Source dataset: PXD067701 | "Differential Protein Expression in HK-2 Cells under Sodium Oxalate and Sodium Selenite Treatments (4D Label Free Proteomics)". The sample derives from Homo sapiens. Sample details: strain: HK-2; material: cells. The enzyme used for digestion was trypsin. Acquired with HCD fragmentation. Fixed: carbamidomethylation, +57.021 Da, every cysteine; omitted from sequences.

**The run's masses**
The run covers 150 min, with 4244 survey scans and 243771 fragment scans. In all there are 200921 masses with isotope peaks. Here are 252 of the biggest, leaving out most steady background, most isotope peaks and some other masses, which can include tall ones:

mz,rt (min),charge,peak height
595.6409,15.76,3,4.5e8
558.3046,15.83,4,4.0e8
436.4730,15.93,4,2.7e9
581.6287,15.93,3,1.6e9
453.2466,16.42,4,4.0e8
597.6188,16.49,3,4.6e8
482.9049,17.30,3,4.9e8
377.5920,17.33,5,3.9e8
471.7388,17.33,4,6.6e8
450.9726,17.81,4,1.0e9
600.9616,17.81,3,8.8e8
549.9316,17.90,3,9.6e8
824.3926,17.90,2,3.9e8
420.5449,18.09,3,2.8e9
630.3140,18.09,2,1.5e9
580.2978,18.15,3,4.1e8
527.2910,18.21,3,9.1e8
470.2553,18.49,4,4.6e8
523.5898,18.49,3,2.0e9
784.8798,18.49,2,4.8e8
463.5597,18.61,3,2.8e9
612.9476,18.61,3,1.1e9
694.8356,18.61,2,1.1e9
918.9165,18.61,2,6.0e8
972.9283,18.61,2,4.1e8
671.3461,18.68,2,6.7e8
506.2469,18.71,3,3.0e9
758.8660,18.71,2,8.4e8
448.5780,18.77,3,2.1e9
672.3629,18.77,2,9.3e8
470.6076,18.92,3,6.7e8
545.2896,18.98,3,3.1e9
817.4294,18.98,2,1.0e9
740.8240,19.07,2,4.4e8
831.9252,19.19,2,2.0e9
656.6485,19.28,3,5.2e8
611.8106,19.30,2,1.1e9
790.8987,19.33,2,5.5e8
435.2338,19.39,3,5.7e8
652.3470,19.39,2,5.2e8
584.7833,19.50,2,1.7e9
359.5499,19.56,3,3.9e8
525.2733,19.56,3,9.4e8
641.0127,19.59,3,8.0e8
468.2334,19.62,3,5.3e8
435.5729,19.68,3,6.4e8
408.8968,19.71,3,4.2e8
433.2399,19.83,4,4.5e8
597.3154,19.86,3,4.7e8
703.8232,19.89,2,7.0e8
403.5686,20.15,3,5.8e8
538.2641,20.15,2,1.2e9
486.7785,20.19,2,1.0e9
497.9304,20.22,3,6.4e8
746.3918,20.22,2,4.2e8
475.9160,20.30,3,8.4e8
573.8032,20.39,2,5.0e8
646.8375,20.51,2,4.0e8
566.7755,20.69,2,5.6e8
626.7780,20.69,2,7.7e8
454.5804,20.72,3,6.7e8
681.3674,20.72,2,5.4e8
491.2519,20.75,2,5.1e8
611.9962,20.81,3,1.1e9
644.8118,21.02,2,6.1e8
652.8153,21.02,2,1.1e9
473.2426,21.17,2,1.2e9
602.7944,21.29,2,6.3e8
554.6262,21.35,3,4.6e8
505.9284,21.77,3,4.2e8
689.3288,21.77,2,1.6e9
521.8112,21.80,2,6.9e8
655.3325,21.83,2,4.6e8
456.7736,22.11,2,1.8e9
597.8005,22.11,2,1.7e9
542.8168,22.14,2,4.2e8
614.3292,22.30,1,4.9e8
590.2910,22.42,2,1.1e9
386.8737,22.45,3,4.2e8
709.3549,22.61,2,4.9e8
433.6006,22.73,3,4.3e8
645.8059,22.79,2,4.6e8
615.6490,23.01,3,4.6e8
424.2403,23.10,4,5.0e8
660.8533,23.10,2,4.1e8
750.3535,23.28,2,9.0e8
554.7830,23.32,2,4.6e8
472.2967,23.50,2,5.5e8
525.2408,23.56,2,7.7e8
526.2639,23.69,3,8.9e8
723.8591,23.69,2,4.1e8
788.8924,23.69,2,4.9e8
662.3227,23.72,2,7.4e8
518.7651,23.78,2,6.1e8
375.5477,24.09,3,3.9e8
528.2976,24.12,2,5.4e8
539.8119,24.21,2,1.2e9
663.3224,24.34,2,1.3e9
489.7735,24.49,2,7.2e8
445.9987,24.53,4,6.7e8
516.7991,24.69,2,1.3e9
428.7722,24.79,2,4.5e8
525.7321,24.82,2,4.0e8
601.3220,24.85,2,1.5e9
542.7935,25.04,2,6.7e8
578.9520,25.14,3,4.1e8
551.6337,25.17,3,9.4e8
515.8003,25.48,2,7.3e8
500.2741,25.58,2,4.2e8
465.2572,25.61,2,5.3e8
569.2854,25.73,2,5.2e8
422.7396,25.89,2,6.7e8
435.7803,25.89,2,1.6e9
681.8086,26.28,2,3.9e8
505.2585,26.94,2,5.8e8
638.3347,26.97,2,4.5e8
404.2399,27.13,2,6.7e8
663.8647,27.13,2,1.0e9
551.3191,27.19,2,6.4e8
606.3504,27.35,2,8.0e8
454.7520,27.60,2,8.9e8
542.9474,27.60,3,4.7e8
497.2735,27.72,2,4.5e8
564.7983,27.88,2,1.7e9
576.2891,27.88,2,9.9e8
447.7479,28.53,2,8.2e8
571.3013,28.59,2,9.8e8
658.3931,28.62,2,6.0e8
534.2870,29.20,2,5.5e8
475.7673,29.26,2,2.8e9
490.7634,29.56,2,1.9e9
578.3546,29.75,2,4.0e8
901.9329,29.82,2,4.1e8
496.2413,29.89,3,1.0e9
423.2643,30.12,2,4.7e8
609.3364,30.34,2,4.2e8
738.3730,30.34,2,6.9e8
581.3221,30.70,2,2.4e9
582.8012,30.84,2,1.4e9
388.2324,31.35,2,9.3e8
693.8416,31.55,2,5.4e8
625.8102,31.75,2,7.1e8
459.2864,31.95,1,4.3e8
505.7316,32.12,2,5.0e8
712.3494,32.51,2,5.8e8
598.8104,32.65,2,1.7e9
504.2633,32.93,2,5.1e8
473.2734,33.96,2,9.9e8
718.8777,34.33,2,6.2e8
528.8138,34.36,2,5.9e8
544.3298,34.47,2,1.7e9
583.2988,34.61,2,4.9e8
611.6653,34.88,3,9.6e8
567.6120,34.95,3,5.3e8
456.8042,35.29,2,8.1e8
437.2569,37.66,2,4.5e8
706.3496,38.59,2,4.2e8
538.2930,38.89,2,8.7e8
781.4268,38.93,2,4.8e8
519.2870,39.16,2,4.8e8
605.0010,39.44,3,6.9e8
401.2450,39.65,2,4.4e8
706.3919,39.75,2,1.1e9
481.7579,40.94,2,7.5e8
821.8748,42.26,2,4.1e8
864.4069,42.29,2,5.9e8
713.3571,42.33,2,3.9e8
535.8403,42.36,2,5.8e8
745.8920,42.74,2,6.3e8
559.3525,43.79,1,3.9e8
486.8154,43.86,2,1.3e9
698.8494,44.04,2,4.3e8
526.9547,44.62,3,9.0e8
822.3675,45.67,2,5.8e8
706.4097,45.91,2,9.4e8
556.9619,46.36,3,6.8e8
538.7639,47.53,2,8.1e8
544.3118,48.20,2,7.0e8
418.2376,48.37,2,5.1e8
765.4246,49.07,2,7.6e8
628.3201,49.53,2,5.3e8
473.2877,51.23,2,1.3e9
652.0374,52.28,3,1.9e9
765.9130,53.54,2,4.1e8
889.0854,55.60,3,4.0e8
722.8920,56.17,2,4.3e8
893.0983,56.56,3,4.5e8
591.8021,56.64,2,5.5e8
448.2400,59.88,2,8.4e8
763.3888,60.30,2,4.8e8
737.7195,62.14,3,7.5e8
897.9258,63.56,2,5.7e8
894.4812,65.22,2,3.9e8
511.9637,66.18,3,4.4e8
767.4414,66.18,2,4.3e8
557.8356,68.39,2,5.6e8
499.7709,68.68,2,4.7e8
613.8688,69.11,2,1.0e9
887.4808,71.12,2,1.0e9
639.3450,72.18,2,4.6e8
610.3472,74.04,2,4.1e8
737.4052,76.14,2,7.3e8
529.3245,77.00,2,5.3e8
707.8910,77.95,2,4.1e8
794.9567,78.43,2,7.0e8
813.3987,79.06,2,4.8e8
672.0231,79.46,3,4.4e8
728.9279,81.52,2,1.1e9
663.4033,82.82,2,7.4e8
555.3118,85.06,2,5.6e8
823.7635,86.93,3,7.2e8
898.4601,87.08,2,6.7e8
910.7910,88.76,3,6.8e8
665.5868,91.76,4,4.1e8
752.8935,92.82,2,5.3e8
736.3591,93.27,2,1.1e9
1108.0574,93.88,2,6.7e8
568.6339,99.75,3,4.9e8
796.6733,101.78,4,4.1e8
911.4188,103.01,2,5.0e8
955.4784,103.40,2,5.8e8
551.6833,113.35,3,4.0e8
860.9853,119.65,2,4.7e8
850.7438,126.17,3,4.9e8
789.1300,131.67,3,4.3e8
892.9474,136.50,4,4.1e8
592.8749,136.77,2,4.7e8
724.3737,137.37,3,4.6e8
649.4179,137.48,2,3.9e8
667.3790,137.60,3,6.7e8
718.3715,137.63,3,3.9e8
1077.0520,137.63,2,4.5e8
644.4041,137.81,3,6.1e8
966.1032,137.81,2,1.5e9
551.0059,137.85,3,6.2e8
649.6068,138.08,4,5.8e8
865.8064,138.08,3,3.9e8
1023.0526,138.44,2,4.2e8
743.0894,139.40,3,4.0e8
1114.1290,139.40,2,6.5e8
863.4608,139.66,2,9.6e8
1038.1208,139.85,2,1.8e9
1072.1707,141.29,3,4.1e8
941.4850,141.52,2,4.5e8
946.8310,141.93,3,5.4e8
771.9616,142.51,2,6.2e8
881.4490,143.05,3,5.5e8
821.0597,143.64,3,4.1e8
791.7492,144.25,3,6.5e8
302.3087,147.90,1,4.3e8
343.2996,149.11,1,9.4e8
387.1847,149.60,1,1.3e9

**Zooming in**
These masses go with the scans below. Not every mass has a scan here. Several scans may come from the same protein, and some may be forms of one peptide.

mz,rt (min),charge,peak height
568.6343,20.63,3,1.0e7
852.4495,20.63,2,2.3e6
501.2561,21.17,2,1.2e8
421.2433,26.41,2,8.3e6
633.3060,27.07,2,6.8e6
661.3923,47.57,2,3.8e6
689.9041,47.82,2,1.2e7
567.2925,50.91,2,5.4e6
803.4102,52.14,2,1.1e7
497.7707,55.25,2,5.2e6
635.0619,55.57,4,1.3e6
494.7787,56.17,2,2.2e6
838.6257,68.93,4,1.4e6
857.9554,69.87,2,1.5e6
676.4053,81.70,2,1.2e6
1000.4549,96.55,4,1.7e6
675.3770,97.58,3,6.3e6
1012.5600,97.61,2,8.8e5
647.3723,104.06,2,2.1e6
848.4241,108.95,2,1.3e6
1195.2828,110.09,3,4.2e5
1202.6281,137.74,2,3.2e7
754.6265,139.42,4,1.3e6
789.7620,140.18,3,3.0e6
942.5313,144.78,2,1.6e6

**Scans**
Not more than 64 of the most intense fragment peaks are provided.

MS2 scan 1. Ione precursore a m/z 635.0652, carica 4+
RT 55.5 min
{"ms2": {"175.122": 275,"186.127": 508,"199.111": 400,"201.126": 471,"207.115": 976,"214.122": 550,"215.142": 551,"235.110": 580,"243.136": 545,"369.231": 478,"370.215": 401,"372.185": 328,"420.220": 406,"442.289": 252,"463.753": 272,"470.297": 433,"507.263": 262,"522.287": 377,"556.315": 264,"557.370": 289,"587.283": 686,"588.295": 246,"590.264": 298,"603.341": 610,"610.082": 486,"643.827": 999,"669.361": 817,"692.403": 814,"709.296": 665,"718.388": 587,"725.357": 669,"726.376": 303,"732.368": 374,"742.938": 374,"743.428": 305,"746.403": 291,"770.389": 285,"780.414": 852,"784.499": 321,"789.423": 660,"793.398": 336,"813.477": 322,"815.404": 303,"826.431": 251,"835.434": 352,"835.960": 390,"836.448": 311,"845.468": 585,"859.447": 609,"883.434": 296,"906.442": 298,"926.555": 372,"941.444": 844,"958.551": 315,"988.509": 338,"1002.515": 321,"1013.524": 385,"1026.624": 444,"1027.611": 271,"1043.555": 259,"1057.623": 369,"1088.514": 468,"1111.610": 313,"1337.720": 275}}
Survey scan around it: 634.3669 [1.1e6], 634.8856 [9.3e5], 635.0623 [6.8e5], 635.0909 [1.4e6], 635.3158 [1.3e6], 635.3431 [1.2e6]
Potential peptides:
1. ITHPTEFDFYLCSHAGIQGTSR | very likely, 90%
Peaks accounted for:
* 175.122 = y1
* 215.142 = b2
* 370.215 = int AGIQ
* 420.220 = y4
* 463.753 = y9^2+
* 507.263 = y10^2+
* 587.283 = y11^2+
* 643.827 = y12^2+
* 718.388 = y7
* 725.357 = y13^2+
* 789.423 = y8
* 826.431 = b7
* 941.444 = b8
* 1013.524 = y10
* 1088.514 = b9

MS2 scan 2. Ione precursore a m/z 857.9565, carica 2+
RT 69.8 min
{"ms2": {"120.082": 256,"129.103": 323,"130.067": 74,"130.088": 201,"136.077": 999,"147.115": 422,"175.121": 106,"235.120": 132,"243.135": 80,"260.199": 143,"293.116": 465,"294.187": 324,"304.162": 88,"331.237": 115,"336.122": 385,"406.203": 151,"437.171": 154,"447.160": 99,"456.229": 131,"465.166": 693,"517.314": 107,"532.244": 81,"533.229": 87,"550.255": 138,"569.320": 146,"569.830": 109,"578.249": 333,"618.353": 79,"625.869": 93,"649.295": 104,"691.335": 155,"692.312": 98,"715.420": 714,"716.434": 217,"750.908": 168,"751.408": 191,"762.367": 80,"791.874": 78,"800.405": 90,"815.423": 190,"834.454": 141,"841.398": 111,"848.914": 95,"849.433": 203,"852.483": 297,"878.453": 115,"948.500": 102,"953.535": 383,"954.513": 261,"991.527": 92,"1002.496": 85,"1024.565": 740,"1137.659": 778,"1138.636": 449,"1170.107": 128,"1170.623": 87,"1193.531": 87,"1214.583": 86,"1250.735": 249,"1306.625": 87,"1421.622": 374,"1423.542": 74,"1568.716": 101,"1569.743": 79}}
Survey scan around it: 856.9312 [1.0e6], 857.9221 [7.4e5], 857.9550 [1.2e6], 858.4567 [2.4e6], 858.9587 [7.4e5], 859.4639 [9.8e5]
Potential peptides:
1. GDYEILATHPTWALK | near certain, 99%
Peaks accounted for:
* 129.103 = y1-H2O
* 130.088 = y1-NH3
* 136.077 = imm. Y
* 147.115 = y1
* 235.120 = int HP
* 243.135 = int EI
* 260.199 = y2
* 293.116 = int YE
* 331.237 = y3
* 336.122 = b3
* 406.203 = int YEI
* 437.171 = a4
* 447.160 = b4-H2O
* 456.229 = int PTWA
* 465.166 = b4
* 517.314 = y4
* 550.255 = a5
* 569.320 = y10^2+
* 578.249 = b5
* 618.353 = y5
* 625.869 = y11^2+
* 691.335 = b6
* 715.420 = y6
* 762.367 = b7
* 834.454 = y7-H2O
* 849.433 = precursor-NH3^2+
* 852.483 = y7
* 953.535 = y8
* 1024.565 = y9
* 1137.659 = y10
* 1250.735 = y11

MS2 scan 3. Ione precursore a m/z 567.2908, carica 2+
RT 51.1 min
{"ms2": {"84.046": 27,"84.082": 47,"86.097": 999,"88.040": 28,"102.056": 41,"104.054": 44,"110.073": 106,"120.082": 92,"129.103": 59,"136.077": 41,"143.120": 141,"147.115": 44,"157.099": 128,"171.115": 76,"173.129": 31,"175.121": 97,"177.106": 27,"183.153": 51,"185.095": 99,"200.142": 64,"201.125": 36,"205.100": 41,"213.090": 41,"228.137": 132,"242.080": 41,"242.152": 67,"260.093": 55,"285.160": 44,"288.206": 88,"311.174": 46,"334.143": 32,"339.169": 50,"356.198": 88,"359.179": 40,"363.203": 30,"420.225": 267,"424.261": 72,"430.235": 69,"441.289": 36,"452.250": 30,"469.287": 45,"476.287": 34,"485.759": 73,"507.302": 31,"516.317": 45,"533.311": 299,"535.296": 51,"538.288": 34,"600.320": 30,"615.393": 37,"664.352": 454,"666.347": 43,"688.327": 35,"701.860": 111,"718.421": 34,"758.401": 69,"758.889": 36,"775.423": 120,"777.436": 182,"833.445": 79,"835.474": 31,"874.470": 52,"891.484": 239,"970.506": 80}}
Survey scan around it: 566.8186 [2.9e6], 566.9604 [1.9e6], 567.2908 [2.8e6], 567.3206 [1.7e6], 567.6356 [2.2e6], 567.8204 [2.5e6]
Potential peptides:
1. DGSVCVLDLR | likely, 80%
2. something unlisted | long shot, 20%
Peaks accounted for:
* 86.097 = imm. L/I
* 88.040 = a1
* 175.121 = y1
* 242.080 = b3-H2O
* 260.093 = b3
* 288.206 = y2
* 359.179 = int VCV
* 516.317 = y4
* 615.393 = y5
* 758.401 = y6-NH3
* 775.423 = y6

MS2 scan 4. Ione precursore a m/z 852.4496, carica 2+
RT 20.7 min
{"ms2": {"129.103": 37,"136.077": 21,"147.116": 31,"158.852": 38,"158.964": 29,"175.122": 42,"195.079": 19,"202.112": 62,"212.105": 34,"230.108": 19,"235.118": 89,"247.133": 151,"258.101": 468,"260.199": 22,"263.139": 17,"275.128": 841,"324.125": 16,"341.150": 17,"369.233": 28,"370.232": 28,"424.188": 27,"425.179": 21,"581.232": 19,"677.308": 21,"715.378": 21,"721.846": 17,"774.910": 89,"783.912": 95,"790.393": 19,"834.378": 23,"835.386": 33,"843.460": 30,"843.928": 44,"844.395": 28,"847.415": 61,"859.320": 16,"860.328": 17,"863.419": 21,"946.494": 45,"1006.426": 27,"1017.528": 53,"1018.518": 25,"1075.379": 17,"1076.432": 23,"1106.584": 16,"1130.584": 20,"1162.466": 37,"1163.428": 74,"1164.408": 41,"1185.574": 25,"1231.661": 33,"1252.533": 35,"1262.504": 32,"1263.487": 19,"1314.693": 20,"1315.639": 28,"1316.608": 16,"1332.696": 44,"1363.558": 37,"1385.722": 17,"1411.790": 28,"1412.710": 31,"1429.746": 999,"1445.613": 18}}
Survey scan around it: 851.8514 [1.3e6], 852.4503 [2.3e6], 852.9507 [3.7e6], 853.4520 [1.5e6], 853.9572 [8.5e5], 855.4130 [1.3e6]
Potential peptides:
1. HHPTTLAVGICSPASR | near certain, 99%
Peaks accounted for:
* 175.122 = y1
* 247.133 = a2
* 275.128 = b2
* 677.308 = y6
* 715.378 = y14^2+
* 774.910 = y15-H2O^2+
* 783.912 = y15^2+
* 790.393 = y7
* 843.928 = precursor-NH3^2+
* 847.415 = y8
* 946.494 = y9
* 1017.528 = y10
* 1130.584 = y11
* 1231.661 = y12
* 1314.693 = y13-H2O
* 1332.696 = y13
* 1412.710 = y14-NH3
* 1429.746 = y14

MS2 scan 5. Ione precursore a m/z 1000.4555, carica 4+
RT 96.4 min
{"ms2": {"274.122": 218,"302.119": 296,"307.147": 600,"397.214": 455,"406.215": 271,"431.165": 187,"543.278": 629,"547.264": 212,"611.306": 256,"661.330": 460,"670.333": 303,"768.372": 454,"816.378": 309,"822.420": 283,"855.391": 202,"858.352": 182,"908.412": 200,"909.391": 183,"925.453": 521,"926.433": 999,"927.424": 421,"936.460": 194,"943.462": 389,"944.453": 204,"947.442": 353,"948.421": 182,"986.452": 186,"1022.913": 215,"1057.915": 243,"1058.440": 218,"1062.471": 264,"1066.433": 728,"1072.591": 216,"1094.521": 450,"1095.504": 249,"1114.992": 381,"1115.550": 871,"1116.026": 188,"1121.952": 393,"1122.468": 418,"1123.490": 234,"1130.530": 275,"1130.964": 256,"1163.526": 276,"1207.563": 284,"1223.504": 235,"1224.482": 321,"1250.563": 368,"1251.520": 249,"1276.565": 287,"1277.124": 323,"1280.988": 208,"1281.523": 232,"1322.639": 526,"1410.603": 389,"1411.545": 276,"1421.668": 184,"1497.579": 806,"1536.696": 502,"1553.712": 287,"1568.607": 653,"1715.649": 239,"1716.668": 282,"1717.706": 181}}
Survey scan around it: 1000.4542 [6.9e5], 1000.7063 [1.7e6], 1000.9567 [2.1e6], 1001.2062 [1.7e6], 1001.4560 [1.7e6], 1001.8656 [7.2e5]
Potential peptides:
1. QQFPFHSAPALDVDWQSNNTFASCSTDMCIHVCK | very likely, 90%
Peaks accounted for:
* 274.122 = int CI
* 307.147 = y2
* 406.215 = y3
* 543.278 = y4
* 547.264 = b10-H2O^2+
* 611.306 = int PALDVD
* 661.330 = b12-H2O^2+
* 670.333 = b12^2+
* 768.372 = b14-H2O^2+
* 816.378 = y6
* 855.391 = b7-NH3
* 858.352 = y14^2+
* 925.453 = b16-H2O^2+
* 926.433 = b8-NH3
* 947.442 = y7
* 1022.913 = y17^2+
* 1057.915 = y18-NH3^2+
* 1062.471 = y8
* 1066.433 = y18^2+
* 1094.521 = b10-NH3
* 1121.952 = y19-NH3^2+
* 1207.563 = b21-NH3^2+
* 1223.504 = y20^2+
* 1322.639 = b12-NH3
* 1421.668 = b13-NH3
* 1497.579 = y12
* 1536.696 = b14-NH3
* 1553.712 = b14
* 1568.607 = y13

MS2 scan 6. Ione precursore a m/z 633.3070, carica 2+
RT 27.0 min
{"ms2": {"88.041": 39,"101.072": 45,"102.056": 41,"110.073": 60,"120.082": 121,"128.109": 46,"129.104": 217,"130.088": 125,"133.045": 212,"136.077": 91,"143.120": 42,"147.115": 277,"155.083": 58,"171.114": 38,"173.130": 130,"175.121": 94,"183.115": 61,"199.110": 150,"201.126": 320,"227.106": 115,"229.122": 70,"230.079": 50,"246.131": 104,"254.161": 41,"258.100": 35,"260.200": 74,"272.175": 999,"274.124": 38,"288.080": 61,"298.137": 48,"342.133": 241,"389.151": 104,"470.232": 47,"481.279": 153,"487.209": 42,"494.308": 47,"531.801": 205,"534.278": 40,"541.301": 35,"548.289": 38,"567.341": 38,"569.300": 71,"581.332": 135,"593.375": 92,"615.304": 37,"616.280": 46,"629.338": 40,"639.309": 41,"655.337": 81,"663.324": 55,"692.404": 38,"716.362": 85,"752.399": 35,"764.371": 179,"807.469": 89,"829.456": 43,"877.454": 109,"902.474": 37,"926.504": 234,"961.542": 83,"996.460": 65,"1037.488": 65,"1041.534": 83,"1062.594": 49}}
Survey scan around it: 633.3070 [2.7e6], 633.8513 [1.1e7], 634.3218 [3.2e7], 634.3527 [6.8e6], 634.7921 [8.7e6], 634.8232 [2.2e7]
Potential peptides:
1. DLCLTEQQMK | near certain, 99%
Peaks accounted for:
* 88.041 = a1
* 101.072 = imm. Q
* 102.056 = imm. E
* 129.104 = y1-H2O
* 130.088 = y1-NH3
* 133.045 = imm. C(cam)
* 147.115 = y1
* 201.126 = a2
* 229.122 = b2
* 389.151 = b3
* 534.278 = y4
* 663.324 = y5
* 764.371 = y6
* 877.454 = y7
* 1037.488 = y8

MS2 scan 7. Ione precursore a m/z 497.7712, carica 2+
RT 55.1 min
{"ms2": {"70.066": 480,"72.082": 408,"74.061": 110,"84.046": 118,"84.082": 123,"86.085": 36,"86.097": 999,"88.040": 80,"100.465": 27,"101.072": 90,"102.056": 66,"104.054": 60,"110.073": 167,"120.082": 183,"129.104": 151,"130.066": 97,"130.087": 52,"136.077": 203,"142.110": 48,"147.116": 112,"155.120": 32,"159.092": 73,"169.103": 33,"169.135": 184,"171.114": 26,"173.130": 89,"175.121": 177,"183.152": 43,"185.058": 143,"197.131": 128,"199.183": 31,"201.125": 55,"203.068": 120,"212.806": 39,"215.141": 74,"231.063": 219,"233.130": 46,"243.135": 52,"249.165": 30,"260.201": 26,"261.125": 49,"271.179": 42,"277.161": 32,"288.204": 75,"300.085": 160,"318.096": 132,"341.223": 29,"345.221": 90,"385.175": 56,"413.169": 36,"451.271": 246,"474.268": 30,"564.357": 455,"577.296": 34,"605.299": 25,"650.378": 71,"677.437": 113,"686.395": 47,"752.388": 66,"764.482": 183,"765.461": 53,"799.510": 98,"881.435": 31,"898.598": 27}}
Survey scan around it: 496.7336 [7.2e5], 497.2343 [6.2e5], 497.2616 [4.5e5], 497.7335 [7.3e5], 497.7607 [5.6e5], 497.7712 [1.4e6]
Potential peptides:
1. DDSLLYLR | near certain, 99%
Peaks accounted for:
* 86.097 = imm. L/I
* 88.040 = a1
* 136.077 = imm. Y
* 173.130 = int SL-CO
* 175.121 = y1
* 201.125 = int SL
* 203.068 = a2
* 231.063 = b2
* 271.179 = y2-NH3
* 288.204 = y2
* 300.085 = b3-H2O
* 318.096 = b3
* 413.169 = b4-H2O
* 451.271 = y3
* 564.357 = y4
* 677.437 = y5

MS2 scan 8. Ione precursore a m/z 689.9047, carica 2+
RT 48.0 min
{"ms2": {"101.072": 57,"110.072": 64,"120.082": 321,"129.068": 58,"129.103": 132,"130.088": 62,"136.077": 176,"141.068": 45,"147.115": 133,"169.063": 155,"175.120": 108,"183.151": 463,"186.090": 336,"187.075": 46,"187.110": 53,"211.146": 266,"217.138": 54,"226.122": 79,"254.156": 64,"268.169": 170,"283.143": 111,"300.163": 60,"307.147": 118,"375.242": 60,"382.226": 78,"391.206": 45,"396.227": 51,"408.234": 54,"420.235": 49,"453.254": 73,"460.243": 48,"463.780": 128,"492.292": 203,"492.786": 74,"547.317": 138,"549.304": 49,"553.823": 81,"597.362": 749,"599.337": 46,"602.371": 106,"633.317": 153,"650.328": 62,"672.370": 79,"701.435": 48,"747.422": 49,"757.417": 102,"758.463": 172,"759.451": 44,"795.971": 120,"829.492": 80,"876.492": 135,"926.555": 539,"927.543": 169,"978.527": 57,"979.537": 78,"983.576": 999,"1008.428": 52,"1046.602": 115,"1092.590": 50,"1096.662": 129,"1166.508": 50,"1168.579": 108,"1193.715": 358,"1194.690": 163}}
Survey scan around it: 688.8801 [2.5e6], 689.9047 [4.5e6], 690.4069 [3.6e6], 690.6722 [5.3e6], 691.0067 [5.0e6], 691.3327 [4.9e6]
Potential peptides:
1. GQPLGPAGVQVSLR | near certain, 99%
Peaks accounted for:
* 101.072 = imm. Q
* 129.068 = int AG
* 169.063 = b2-NH3
* 175.120 = y1
* 183.151 = int PL-CO
* 186.090 = b2
* 187.110 = int VS
* 211.146 = int PL
* 226.122 = int QP
* 268.169 = int PLG
* 283.143 = b3
* 375.242 = y3
* 396.227 = b4
* 453.254 = b5
* 463.780 = y9^2+
* 492.292 = y10^2+
* 597.362 = y12^2+
* 602.371 = y5
* 701.435 = y6
* 758.463 = y7
* 829.492 = y8
* 926.555 = y9
* 983.576 = y10
* 1096.662 = y11
* 1193.715 = y12
Looks chimeric with: KEDLISAFGTDDQTEICK (3+, m/z 690.67): y1 147.115, y2 307.147, y3 420.235, y5 650.328, b7 757.417, y10 1166.508

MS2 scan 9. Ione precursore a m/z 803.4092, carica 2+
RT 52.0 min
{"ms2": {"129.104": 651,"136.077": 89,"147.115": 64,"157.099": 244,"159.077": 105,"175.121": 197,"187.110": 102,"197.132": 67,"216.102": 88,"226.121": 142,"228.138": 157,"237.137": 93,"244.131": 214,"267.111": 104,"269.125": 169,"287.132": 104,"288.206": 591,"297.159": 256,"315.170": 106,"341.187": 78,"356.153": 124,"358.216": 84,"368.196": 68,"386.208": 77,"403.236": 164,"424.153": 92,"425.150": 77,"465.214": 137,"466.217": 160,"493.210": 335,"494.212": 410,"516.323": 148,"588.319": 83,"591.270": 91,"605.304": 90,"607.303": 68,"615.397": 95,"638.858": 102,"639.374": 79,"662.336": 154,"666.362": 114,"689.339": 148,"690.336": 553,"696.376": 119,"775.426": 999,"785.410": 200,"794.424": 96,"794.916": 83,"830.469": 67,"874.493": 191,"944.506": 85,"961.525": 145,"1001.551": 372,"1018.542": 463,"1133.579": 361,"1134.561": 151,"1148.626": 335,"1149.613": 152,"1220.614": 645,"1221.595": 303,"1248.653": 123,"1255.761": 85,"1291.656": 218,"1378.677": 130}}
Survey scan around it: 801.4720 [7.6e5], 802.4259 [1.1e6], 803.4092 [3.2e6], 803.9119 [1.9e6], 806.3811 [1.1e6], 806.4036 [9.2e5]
Potential peptides:
1. VGASASDGSVCVLDLR | near certain, 99%
Peaks accounted for:
* 129.104 = a2
* 157.099 = b2
* 159.077 = int AS
* 175.121 = y1
* 187.110 = int SV
* 216.102 = int GAS
* 226.121 = int GSV-H2O
* 228.138 = b3
* 244.131 = int GSV
* 288.206 = y2
* 297.159 = b4-H2O
* 315.170 = b4
* 358.216 = a5
* 368.196 = b5-H2O
* 386.208 = b5
* 403.236 = y3
* 516.323 = y4
* 615.397 = y5
* 775.426 = y6
* 874.493 = y7
* 944.506 = y8-NH3
* 961.525 = y8
* 1018.542 = y9
* 1133.579 = y10
* 1220.614 = y11
* 1291.656 = y12
* 1378.677 = y13

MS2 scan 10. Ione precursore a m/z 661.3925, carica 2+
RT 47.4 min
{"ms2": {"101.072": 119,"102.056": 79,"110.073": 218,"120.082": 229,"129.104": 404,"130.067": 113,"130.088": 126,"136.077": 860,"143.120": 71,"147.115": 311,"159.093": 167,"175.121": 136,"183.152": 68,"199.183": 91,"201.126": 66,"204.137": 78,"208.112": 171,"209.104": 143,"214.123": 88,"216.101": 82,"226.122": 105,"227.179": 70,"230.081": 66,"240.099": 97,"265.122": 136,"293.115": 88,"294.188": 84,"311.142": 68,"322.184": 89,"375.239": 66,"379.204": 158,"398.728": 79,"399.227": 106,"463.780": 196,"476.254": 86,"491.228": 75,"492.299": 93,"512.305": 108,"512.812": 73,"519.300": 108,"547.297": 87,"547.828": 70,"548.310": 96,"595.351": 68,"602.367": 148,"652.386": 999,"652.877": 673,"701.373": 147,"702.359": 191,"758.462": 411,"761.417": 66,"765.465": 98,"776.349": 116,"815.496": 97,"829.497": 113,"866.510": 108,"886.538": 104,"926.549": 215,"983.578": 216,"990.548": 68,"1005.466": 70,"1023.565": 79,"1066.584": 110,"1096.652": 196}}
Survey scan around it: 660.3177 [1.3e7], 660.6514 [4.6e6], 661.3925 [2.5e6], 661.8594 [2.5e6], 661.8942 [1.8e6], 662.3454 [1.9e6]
Relative to scan 8, the neutral mass is about 57.02 Da lighter. Recurring here: that scan's y3, y5, y7, y8, y9, y9^2+, y10 and y11. Shifted by that mass: scan 8's b3 to 226.122 (b2 here).
Potential peptides:
1. QPLGPAGVQVSLR | near certain, 99%
Peaks accounted for:
* 101.072 = a1
* 175.121 = y1
* 201.126 = int SL
* 208.112 = b2-H2O
* 226.122 = b2
* 322.184 = b3-NH3
* 375.239 = y3
* 379.204 = b4-NH3
* 463.780 = y9^2+
* 476.254 = b5-NH3
* 547.297 = b6-NH3
* 602.367 = y5
* 652.386 = precursor-H2O^2+
* 652.877 = precursor-NH3^2+
* 758.462 = y7
* 829.497 = y8
* 926.549 = y9
* 983.578 = y10
* 1096.652 = y11

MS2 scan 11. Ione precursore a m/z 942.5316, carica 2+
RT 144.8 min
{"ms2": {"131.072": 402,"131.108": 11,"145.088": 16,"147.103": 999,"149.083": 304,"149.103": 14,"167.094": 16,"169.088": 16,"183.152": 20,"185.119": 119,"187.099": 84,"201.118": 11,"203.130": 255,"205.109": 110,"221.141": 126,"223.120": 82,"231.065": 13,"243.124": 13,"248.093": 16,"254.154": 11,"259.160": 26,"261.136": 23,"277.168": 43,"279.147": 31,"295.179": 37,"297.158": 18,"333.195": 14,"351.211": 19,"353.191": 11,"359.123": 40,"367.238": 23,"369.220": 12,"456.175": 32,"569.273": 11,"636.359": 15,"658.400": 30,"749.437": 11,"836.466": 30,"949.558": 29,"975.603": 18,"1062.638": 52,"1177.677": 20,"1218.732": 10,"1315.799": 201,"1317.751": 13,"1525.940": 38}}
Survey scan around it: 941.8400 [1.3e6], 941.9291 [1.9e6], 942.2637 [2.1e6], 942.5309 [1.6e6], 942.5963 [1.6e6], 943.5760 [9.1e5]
Potential peptides:
1. DDQPLPGVLLSLSGGLFR | very likely, 90%
Peaks accounted for:
* 231.065 = b2
* 359.123 = b3
* 456.175 = b4
* 569.273 = b5
* 636.359 = y6
* 658.400 = y13^2+
* 749.437 = y7
* 836.466 = y8
* 949.558 = y9
* 1062.638 = y10
* 1218.732 = y12
* 1315.799 = y13
* 1525.940 = y15

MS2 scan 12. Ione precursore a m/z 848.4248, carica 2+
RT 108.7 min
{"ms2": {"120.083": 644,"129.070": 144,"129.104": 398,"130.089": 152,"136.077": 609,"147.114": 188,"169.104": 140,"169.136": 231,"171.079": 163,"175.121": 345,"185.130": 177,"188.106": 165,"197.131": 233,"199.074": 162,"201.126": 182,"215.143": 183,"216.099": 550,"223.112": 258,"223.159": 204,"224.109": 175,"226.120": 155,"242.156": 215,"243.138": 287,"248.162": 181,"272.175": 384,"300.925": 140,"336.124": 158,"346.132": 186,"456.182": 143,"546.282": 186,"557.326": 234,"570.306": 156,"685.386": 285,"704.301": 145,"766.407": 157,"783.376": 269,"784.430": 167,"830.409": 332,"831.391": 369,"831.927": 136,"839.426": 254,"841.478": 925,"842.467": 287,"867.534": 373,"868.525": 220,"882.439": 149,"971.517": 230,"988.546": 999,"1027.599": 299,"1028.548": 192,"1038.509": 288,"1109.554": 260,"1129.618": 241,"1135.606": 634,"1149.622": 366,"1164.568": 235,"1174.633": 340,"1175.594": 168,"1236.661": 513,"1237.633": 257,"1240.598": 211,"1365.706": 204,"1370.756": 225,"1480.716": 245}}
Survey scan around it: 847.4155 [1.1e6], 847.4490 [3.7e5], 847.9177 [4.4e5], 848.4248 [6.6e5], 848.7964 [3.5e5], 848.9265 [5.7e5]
Potential peptides:
1. NTDETFFGVQWVRP | near certain, 99%
Peaks accounted for:
* 120.083 = imm. F
* 188.106 = a2
* 199.074 = b2-NH3
* 216.099 = b2
* 272.175 = y2
* 557.326 = y4
* 685.386 = y5
* 839.426 = precursor-H2O^2+
* 841.478 = y7
* 971.517 = y8-NH3
* 988.546 = y8
* 1135.606 = y9
* 1236.661 = y10
* 1365.706 = y11
* 1480.716 = y12

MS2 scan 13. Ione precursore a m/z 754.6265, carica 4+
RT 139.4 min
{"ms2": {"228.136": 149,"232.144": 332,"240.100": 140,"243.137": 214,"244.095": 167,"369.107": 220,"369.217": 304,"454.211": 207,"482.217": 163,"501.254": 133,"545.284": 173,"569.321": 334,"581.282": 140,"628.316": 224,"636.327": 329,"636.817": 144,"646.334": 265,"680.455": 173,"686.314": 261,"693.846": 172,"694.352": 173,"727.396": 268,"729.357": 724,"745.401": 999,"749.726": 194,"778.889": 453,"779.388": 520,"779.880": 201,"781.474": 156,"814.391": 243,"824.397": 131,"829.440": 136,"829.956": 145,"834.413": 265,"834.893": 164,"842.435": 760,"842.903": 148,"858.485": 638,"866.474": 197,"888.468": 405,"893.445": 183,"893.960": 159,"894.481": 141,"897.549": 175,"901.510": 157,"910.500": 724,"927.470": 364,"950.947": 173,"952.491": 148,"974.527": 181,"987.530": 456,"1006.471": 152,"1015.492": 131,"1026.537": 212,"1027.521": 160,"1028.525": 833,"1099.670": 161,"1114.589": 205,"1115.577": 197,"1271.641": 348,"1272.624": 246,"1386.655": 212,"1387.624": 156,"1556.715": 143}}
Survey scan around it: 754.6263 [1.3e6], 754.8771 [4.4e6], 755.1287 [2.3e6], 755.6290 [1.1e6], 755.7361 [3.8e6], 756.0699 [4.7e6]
Potential peptides:
1. KGDIMTVLEQDTQGLDGWWLCSLHGR | near certain, 99%
Peaks accounted for:
* 232.144 = y2
* 243.137 = int LE
* 244.095 = int QD
* 545.284 = b5
* 569.321 = y5
* 628.316 = b6-H2O
* 636.327 = y10^2+
* 646.334 = b6
* 727.396 = b7-H2O
* 729.357 = y6
* 745.401 = b7
* 778.889 = y13^2+
* 779.388 = y13^2+ isotope
* 824.397 = y21^3+
* 834.413 = y14-NH3^2+
* 842.435 = y7
* 842.903 = y14^2+
* 858.485 = b8
* 893.445 = y15^2+
* 950.947 = y16^2+
* 987.530 = b9
* 1006.471 = y17-NH3^2+
* 1028.525 = y8
* 1115.577 = b10
* 1271.641 = y10
* 1386.655 = y11

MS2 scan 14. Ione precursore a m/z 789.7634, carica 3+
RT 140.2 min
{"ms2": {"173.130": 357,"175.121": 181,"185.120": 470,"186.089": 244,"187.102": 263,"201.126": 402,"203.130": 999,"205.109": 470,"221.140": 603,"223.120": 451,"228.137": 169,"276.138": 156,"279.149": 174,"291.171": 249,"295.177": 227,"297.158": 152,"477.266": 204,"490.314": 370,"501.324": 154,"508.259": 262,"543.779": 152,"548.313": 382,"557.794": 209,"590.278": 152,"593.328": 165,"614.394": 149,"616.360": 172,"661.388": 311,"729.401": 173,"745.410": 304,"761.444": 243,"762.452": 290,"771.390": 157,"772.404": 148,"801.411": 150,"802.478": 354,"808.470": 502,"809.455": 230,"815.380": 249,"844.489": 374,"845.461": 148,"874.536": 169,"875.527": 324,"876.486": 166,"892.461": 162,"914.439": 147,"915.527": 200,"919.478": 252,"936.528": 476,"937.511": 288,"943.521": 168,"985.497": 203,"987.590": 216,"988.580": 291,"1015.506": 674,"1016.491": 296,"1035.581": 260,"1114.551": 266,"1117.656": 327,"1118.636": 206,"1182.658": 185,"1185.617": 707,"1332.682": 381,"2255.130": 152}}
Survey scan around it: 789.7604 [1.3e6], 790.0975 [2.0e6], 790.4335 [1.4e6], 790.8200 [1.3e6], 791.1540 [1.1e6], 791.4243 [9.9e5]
Potential peptides:
1. TVTDRPVMDVAFVQFLASVSGK | near certain, 99%
Peaks accounted for:
* 173.130 = a2
* 201.126 = b2
* 291.171 = y3
* 477.266 = y5
* 508.259 = b9^2+
* 548.313 = y6
* 557.794 = b10^2+
* 661.388 = y7
* 771.390 = b14-H2O^2+
* 808.470 = y8
* 919.478 = y9-NH3
* 936.528 = y9
* 1015.506 = b9
* 1035.581 = y10
* 1114.551 = b10
* 1182.658 = y11
* 1185.617 = b11
* 1332.682 = b12

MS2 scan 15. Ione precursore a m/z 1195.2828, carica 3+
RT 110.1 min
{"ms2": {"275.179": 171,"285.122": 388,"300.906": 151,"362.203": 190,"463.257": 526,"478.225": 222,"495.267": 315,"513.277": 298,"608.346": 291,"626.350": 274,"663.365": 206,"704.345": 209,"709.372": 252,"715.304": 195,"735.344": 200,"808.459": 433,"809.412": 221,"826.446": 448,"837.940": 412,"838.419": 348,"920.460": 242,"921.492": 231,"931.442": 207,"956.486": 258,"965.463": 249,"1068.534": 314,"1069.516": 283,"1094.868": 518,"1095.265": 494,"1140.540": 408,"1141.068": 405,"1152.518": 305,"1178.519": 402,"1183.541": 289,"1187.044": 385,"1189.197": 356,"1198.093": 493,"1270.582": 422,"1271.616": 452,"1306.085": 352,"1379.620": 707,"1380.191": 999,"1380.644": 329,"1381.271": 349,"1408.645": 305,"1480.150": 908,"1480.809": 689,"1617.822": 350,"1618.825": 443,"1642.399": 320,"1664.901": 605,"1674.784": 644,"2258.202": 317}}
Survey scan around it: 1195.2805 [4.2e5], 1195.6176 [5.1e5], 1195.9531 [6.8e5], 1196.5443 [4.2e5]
Potential peptides:
1. GASSPLITVFTDDKGAYSVGPLHSDLEYTVTSQK | very likely, 90%
Peaks accounted for:
* 285.122 = b4-H2O
* 362.203 = y3
* 463.257 = y4
* 513.277 = b6
* 608.346 = b7-H2O
* 626.350 = b7
* 663.365 = y6
* 704.345 = y12^2+
* 808.459 = b9-H2O
* 809.412 = y14^2+
* 826.446 = y7
* 1198.093 = y22^2+
* 1617.822 = y14
* 1618.825 = y14 isotope

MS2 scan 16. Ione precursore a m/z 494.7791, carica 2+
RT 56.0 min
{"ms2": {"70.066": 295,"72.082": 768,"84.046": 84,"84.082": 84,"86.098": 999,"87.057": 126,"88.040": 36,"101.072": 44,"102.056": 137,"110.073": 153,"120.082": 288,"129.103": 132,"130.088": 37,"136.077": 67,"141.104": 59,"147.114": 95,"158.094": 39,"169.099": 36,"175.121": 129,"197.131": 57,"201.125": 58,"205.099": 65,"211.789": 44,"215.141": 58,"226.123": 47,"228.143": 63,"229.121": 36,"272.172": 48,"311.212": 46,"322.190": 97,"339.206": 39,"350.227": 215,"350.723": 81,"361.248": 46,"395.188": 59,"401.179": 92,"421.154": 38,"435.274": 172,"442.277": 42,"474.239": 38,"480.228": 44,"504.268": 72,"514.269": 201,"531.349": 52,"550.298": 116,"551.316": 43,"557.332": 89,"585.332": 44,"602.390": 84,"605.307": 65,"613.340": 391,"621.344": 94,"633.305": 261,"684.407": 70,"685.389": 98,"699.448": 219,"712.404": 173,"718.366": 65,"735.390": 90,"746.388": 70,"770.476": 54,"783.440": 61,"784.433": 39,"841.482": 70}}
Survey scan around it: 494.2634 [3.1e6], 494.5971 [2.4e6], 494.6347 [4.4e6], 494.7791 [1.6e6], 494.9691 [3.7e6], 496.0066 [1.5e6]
Potential peptides:
1. FGVQWVRP | toss-up, 50%
2. something unlisted | toss-up, 50%
Peaks accounted for:
* 70.066 = imm. P
* 72.082 = imm. V
* 84.046 = imm. Q-NH3
* 101.072 = imm. Q
* 120.082 = imm. F
* 205.099 = b2
* 272.172 = y2
* 557.332 = y4
* 685.389 = y5
* 784.433 = y6
* 841.482 = y7

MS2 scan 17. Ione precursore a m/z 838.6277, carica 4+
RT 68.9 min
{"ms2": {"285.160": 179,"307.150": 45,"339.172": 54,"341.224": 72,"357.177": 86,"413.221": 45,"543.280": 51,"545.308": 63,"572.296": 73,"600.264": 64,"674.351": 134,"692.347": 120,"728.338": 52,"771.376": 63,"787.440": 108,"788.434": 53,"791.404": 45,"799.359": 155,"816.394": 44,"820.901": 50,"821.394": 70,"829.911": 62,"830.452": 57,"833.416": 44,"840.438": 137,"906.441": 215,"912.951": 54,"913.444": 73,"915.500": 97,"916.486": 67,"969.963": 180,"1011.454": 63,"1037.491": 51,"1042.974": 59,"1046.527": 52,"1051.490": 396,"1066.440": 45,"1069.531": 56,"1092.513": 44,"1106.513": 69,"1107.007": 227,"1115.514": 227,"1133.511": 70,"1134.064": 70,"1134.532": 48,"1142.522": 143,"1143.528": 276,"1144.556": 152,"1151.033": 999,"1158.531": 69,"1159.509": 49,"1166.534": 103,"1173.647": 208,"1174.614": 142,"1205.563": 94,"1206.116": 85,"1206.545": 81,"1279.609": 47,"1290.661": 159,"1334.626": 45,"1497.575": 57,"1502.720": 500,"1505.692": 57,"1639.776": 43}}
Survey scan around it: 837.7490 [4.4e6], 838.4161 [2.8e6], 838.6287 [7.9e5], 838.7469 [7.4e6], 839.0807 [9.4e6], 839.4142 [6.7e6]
Compared with scan 5, the neutral mass is about 647.31 Da lighter. The peaks in common include scan 5's y2, y4, y6, y12 and y18^2+.
Potential peptides:
1. HSAPALDVDWQSNNTFASCSTDMCIHVCK | likely, 80%
2. something unlisted | long shot, 20%
Peaks accounted for:
* 307.150 = y2
* 543.280 = y4
* 692.347 = b7
* 791.404 = b8
* 799.359 = y6-NH3
* 816.394 = y6
* 906.441 = b9
* 1066.440 = y18^2+
* 1092.513 = b10
* 1497.575 = y12

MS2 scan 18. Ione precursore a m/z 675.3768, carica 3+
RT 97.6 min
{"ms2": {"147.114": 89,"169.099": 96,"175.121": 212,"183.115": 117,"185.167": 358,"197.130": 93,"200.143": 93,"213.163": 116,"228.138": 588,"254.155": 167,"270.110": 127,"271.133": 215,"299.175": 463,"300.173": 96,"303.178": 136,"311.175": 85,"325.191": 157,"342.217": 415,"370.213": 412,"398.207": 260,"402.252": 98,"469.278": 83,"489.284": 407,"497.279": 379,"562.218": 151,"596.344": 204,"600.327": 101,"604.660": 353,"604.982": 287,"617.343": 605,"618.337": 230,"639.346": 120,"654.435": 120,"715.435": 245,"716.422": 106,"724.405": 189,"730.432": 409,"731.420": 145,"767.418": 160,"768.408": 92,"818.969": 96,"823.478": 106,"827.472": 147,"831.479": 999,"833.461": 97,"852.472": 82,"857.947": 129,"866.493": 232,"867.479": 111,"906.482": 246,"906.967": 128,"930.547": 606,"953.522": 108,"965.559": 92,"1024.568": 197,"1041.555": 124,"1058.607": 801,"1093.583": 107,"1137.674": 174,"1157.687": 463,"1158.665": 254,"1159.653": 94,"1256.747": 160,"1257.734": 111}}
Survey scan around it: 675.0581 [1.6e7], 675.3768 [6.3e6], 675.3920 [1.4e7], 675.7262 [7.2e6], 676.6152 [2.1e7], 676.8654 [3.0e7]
Against scan 2, the neutral mass is about 309.21 Da heavier. Recurring here: that scan's y1, y7, y8 and y9.
Potential peptides:
1. VLPGDYEILATHPTWALK | very likely, 90%
Peaks accounted for:
* 147.114 = y1
* 185.167 = a2
* 213.163 = b2
* 617.343 = y11-NH3^2+
* 852.472 = y7
* 857.947 = y15^2+
* 906.482 = y16^2+
* 953.522 = y8
* 1024.568 = y9

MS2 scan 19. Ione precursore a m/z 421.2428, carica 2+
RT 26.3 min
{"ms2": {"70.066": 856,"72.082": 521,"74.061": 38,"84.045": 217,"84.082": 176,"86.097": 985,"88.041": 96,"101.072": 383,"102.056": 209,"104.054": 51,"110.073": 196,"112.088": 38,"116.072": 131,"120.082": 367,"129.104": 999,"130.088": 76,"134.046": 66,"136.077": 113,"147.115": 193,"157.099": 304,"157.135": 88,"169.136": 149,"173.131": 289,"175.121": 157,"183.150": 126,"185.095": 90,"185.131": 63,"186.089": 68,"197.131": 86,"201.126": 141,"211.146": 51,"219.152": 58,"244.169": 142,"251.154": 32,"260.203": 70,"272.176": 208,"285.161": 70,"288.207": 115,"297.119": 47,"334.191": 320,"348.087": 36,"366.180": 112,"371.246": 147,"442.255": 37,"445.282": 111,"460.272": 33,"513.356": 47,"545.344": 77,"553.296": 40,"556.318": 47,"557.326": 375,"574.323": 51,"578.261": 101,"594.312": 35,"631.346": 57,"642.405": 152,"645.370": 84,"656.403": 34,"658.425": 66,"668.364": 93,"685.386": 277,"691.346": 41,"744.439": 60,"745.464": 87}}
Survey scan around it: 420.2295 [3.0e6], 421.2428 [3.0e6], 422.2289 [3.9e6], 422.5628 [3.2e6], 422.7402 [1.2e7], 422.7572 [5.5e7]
Against scan 12, this peptide measures about 854.36 Da lighter. Recurring here: scan 12's y2, y4 and y5.
Potential peptides:
1. GVQWVRP | near certain, 98%
Peaks accounted for:
* 70.066 = imm. P
* 72.082 = imm. V
* 84.045 = imm. Q-NH3
* 101.072 = imm. Q
* 112.088 = imm. R-NH3
* 116.072 = y1
* 129.104 = a2
* 157.099 = b2
* 272.176 = y2
* 285.161 = b3
* 371.246 = y3
* 557.326 = y4
* 668.364 = y5-NH3
* 685.386 = y5

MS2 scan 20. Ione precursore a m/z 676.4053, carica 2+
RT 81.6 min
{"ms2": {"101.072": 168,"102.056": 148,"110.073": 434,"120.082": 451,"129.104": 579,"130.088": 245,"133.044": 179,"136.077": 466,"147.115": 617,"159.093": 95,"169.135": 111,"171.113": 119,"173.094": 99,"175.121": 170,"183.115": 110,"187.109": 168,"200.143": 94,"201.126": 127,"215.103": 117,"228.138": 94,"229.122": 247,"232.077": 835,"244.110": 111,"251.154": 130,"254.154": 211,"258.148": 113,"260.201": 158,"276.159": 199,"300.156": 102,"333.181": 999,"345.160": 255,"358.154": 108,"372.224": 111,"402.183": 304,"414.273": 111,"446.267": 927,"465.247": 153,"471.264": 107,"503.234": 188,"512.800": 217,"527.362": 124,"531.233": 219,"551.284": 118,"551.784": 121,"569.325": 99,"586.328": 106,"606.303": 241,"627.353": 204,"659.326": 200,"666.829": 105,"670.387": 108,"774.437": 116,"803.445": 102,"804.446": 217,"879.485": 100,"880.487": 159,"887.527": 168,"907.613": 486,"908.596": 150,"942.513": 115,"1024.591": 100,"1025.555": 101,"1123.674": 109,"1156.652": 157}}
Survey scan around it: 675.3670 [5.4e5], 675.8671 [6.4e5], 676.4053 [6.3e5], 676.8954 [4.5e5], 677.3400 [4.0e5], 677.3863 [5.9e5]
Potential peptides:
1. IDSEPALVLGPLK | near certain, 99%
Peaks accounted for:
* 102.056 = imm. E
* 129.104 = y1-H2O
* 130.088 = y1-NH3
* 147.115 = y1
* 201.126 = a2
* 229.122 = b2
* 260.201 = y2
* 414.273 = y4
* 527.362 = y5
* 907.613 = y9

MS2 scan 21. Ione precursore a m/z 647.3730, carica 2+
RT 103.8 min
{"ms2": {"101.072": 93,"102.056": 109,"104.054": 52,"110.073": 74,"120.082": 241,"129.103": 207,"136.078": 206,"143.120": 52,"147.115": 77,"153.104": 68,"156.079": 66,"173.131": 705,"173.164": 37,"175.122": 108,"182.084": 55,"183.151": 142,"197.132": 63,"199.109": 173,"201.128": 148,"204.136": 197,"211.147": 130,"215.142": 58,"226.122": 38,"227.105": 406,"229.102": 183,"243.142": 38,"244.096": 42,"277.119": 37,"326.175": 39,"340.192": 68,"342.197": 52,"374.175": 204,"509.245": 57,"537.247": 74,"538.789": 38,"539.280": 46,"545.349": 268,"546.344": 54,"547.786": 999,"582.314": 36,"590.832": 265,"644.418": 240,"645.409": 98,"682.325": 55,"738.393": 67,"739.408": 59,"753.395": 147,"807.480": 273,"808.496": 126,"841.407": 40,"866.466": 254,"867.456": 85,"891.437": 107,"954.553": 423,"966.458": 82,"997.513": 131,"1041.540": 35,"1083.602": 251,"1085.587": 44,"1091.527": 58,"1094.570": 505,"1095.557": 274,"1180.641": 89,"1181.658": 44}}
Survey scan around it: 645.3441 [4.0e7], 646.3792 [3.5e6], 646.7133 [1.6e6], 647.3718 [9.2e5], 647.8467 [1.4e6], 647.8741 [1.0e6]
Potential peptides:
1. IPEFYVGSILR | near certain, 99%
Peaks accounted for:
* 102.056 = imm. E
* 120.082 = imm. F
* 136.078 = imm. Y
* 175.122 = y1
* 183.151 = a2
* 211.147 = b2
* 340.192 = b3
* 374.175 = int PEF
* 545.349 = y5
* 582.314 = y10-NH3^2+
* 590.832 = y10^2+
* 644.418 = y6
* 807.480 = y7
* 954.553 = y8
* 1083.602 = y9
* 1180.641 = y10

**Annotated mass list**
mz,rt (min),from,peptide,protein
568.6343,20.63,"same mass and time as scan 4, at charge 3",HHPTTLAVGICSPASR,CD70
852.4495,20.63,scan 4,HHPTTLAVGICSPASR,CD70
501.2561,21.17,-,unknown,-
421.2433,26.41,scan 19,GVQWVRP,CD70
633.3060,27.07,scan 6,DLCLTEQQMK,MRPL19
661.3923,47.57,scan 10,QPLGPAGVQVSLR,NOMO2 (or a close relative)
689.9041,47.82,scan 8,GQPLGPAGVQVSLR,NOMO2 (or a close relative)
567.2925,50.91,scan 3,DGSVCVLDLR (uncertain),"TBL1XR1 (or a close relative), if the peptide is right"
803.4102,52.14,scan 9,VGASASDGSVCVLDLR,TBL1XR1 (or a close relative)
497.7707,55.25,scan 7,DDSLLYLR,MRPL19
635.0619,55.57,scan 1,ITHPTEFDFYLCSHAGIQGTSR,AGO2
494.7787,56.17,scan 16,FGVQWVRP (only a guess),"CD70, if the peptide is right"
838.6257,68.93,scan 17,HSAPALDVDWQSNNTFASCSTDMCIHVCK (uncertain),"TBL1XR1, if the peptide is right"
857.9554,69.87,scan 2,GDYEILATHPTWALK,NOMO2 (or a close relative)
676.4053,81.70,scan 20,IDSEPALVLGPLK,NOMO2 (or a close relative)
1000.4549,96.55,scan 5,QQFPFHSAPALDVDWQSNNTFASCSTDMCIHVCK,TBL1XR1
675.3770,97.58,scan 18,VLPGDYEILATHPTWALK,NOMO2 (or a close relative)
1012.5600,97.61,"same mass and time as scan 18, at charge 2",VLPGDYEILATHPTWALK,NOMO2 (or a close relative)
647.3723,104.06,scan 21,IPEFYVGSILR,MRPL19
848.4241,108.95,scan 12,NTDETFFGVQWVRP,CD70
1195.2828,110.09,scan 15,GASSPLITVFTDDKGAYSVGPLHSDLEYTVTSQK,NOMO2 (or a close relative)
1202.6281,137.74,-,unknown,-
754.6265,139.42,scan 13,KGDIMTVLEQDTQGLDGWWLCSLHGR,BCAR1
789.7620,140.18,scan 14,TVTDRPVMDVAFVQFLASVSGK,NOMO2 (or a close relative)
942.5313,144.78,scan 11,DDQPLPGVLLSLSGGLFR,NOMO2 (or a close relative)

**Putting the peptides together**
- Scans 2, 8, 10, 11, 14, 15, 18 and 20: 8 peptides of BOS complex subunit NOMO2 (NOMO2, Q5JPE7). These scans cover residues 139-152, 176-193, 487-508, 688-700, 822-855 and 886-903 of its 1267 residues. Each could also come from a close relative.
- Scans 4, 12 and 19: 3 peptides of CD70 antigen (CD70, P32970). These scans cover residues 123-138 and 180-193 of its 193 residues. Scan 16 may belong here too.
- Scans 5 and 9: 2 peptides of F-box-like/WD repeat-containing protein TBL1XR1 (TBL1XR1, Q9BZK7). These scans cover residues 302-335 and 498-513 of its 514 residues. 1 of the peptides could also come from a close relative. Scans 3 and 17 may belong here too.
- Scans 6, 7 and 21: 3 peptides of Large ribosomal subunit protein bL19m (MRPL19, P49406). These scans cover residues 108-118, 184-191 and 246-255 of its 292 residues.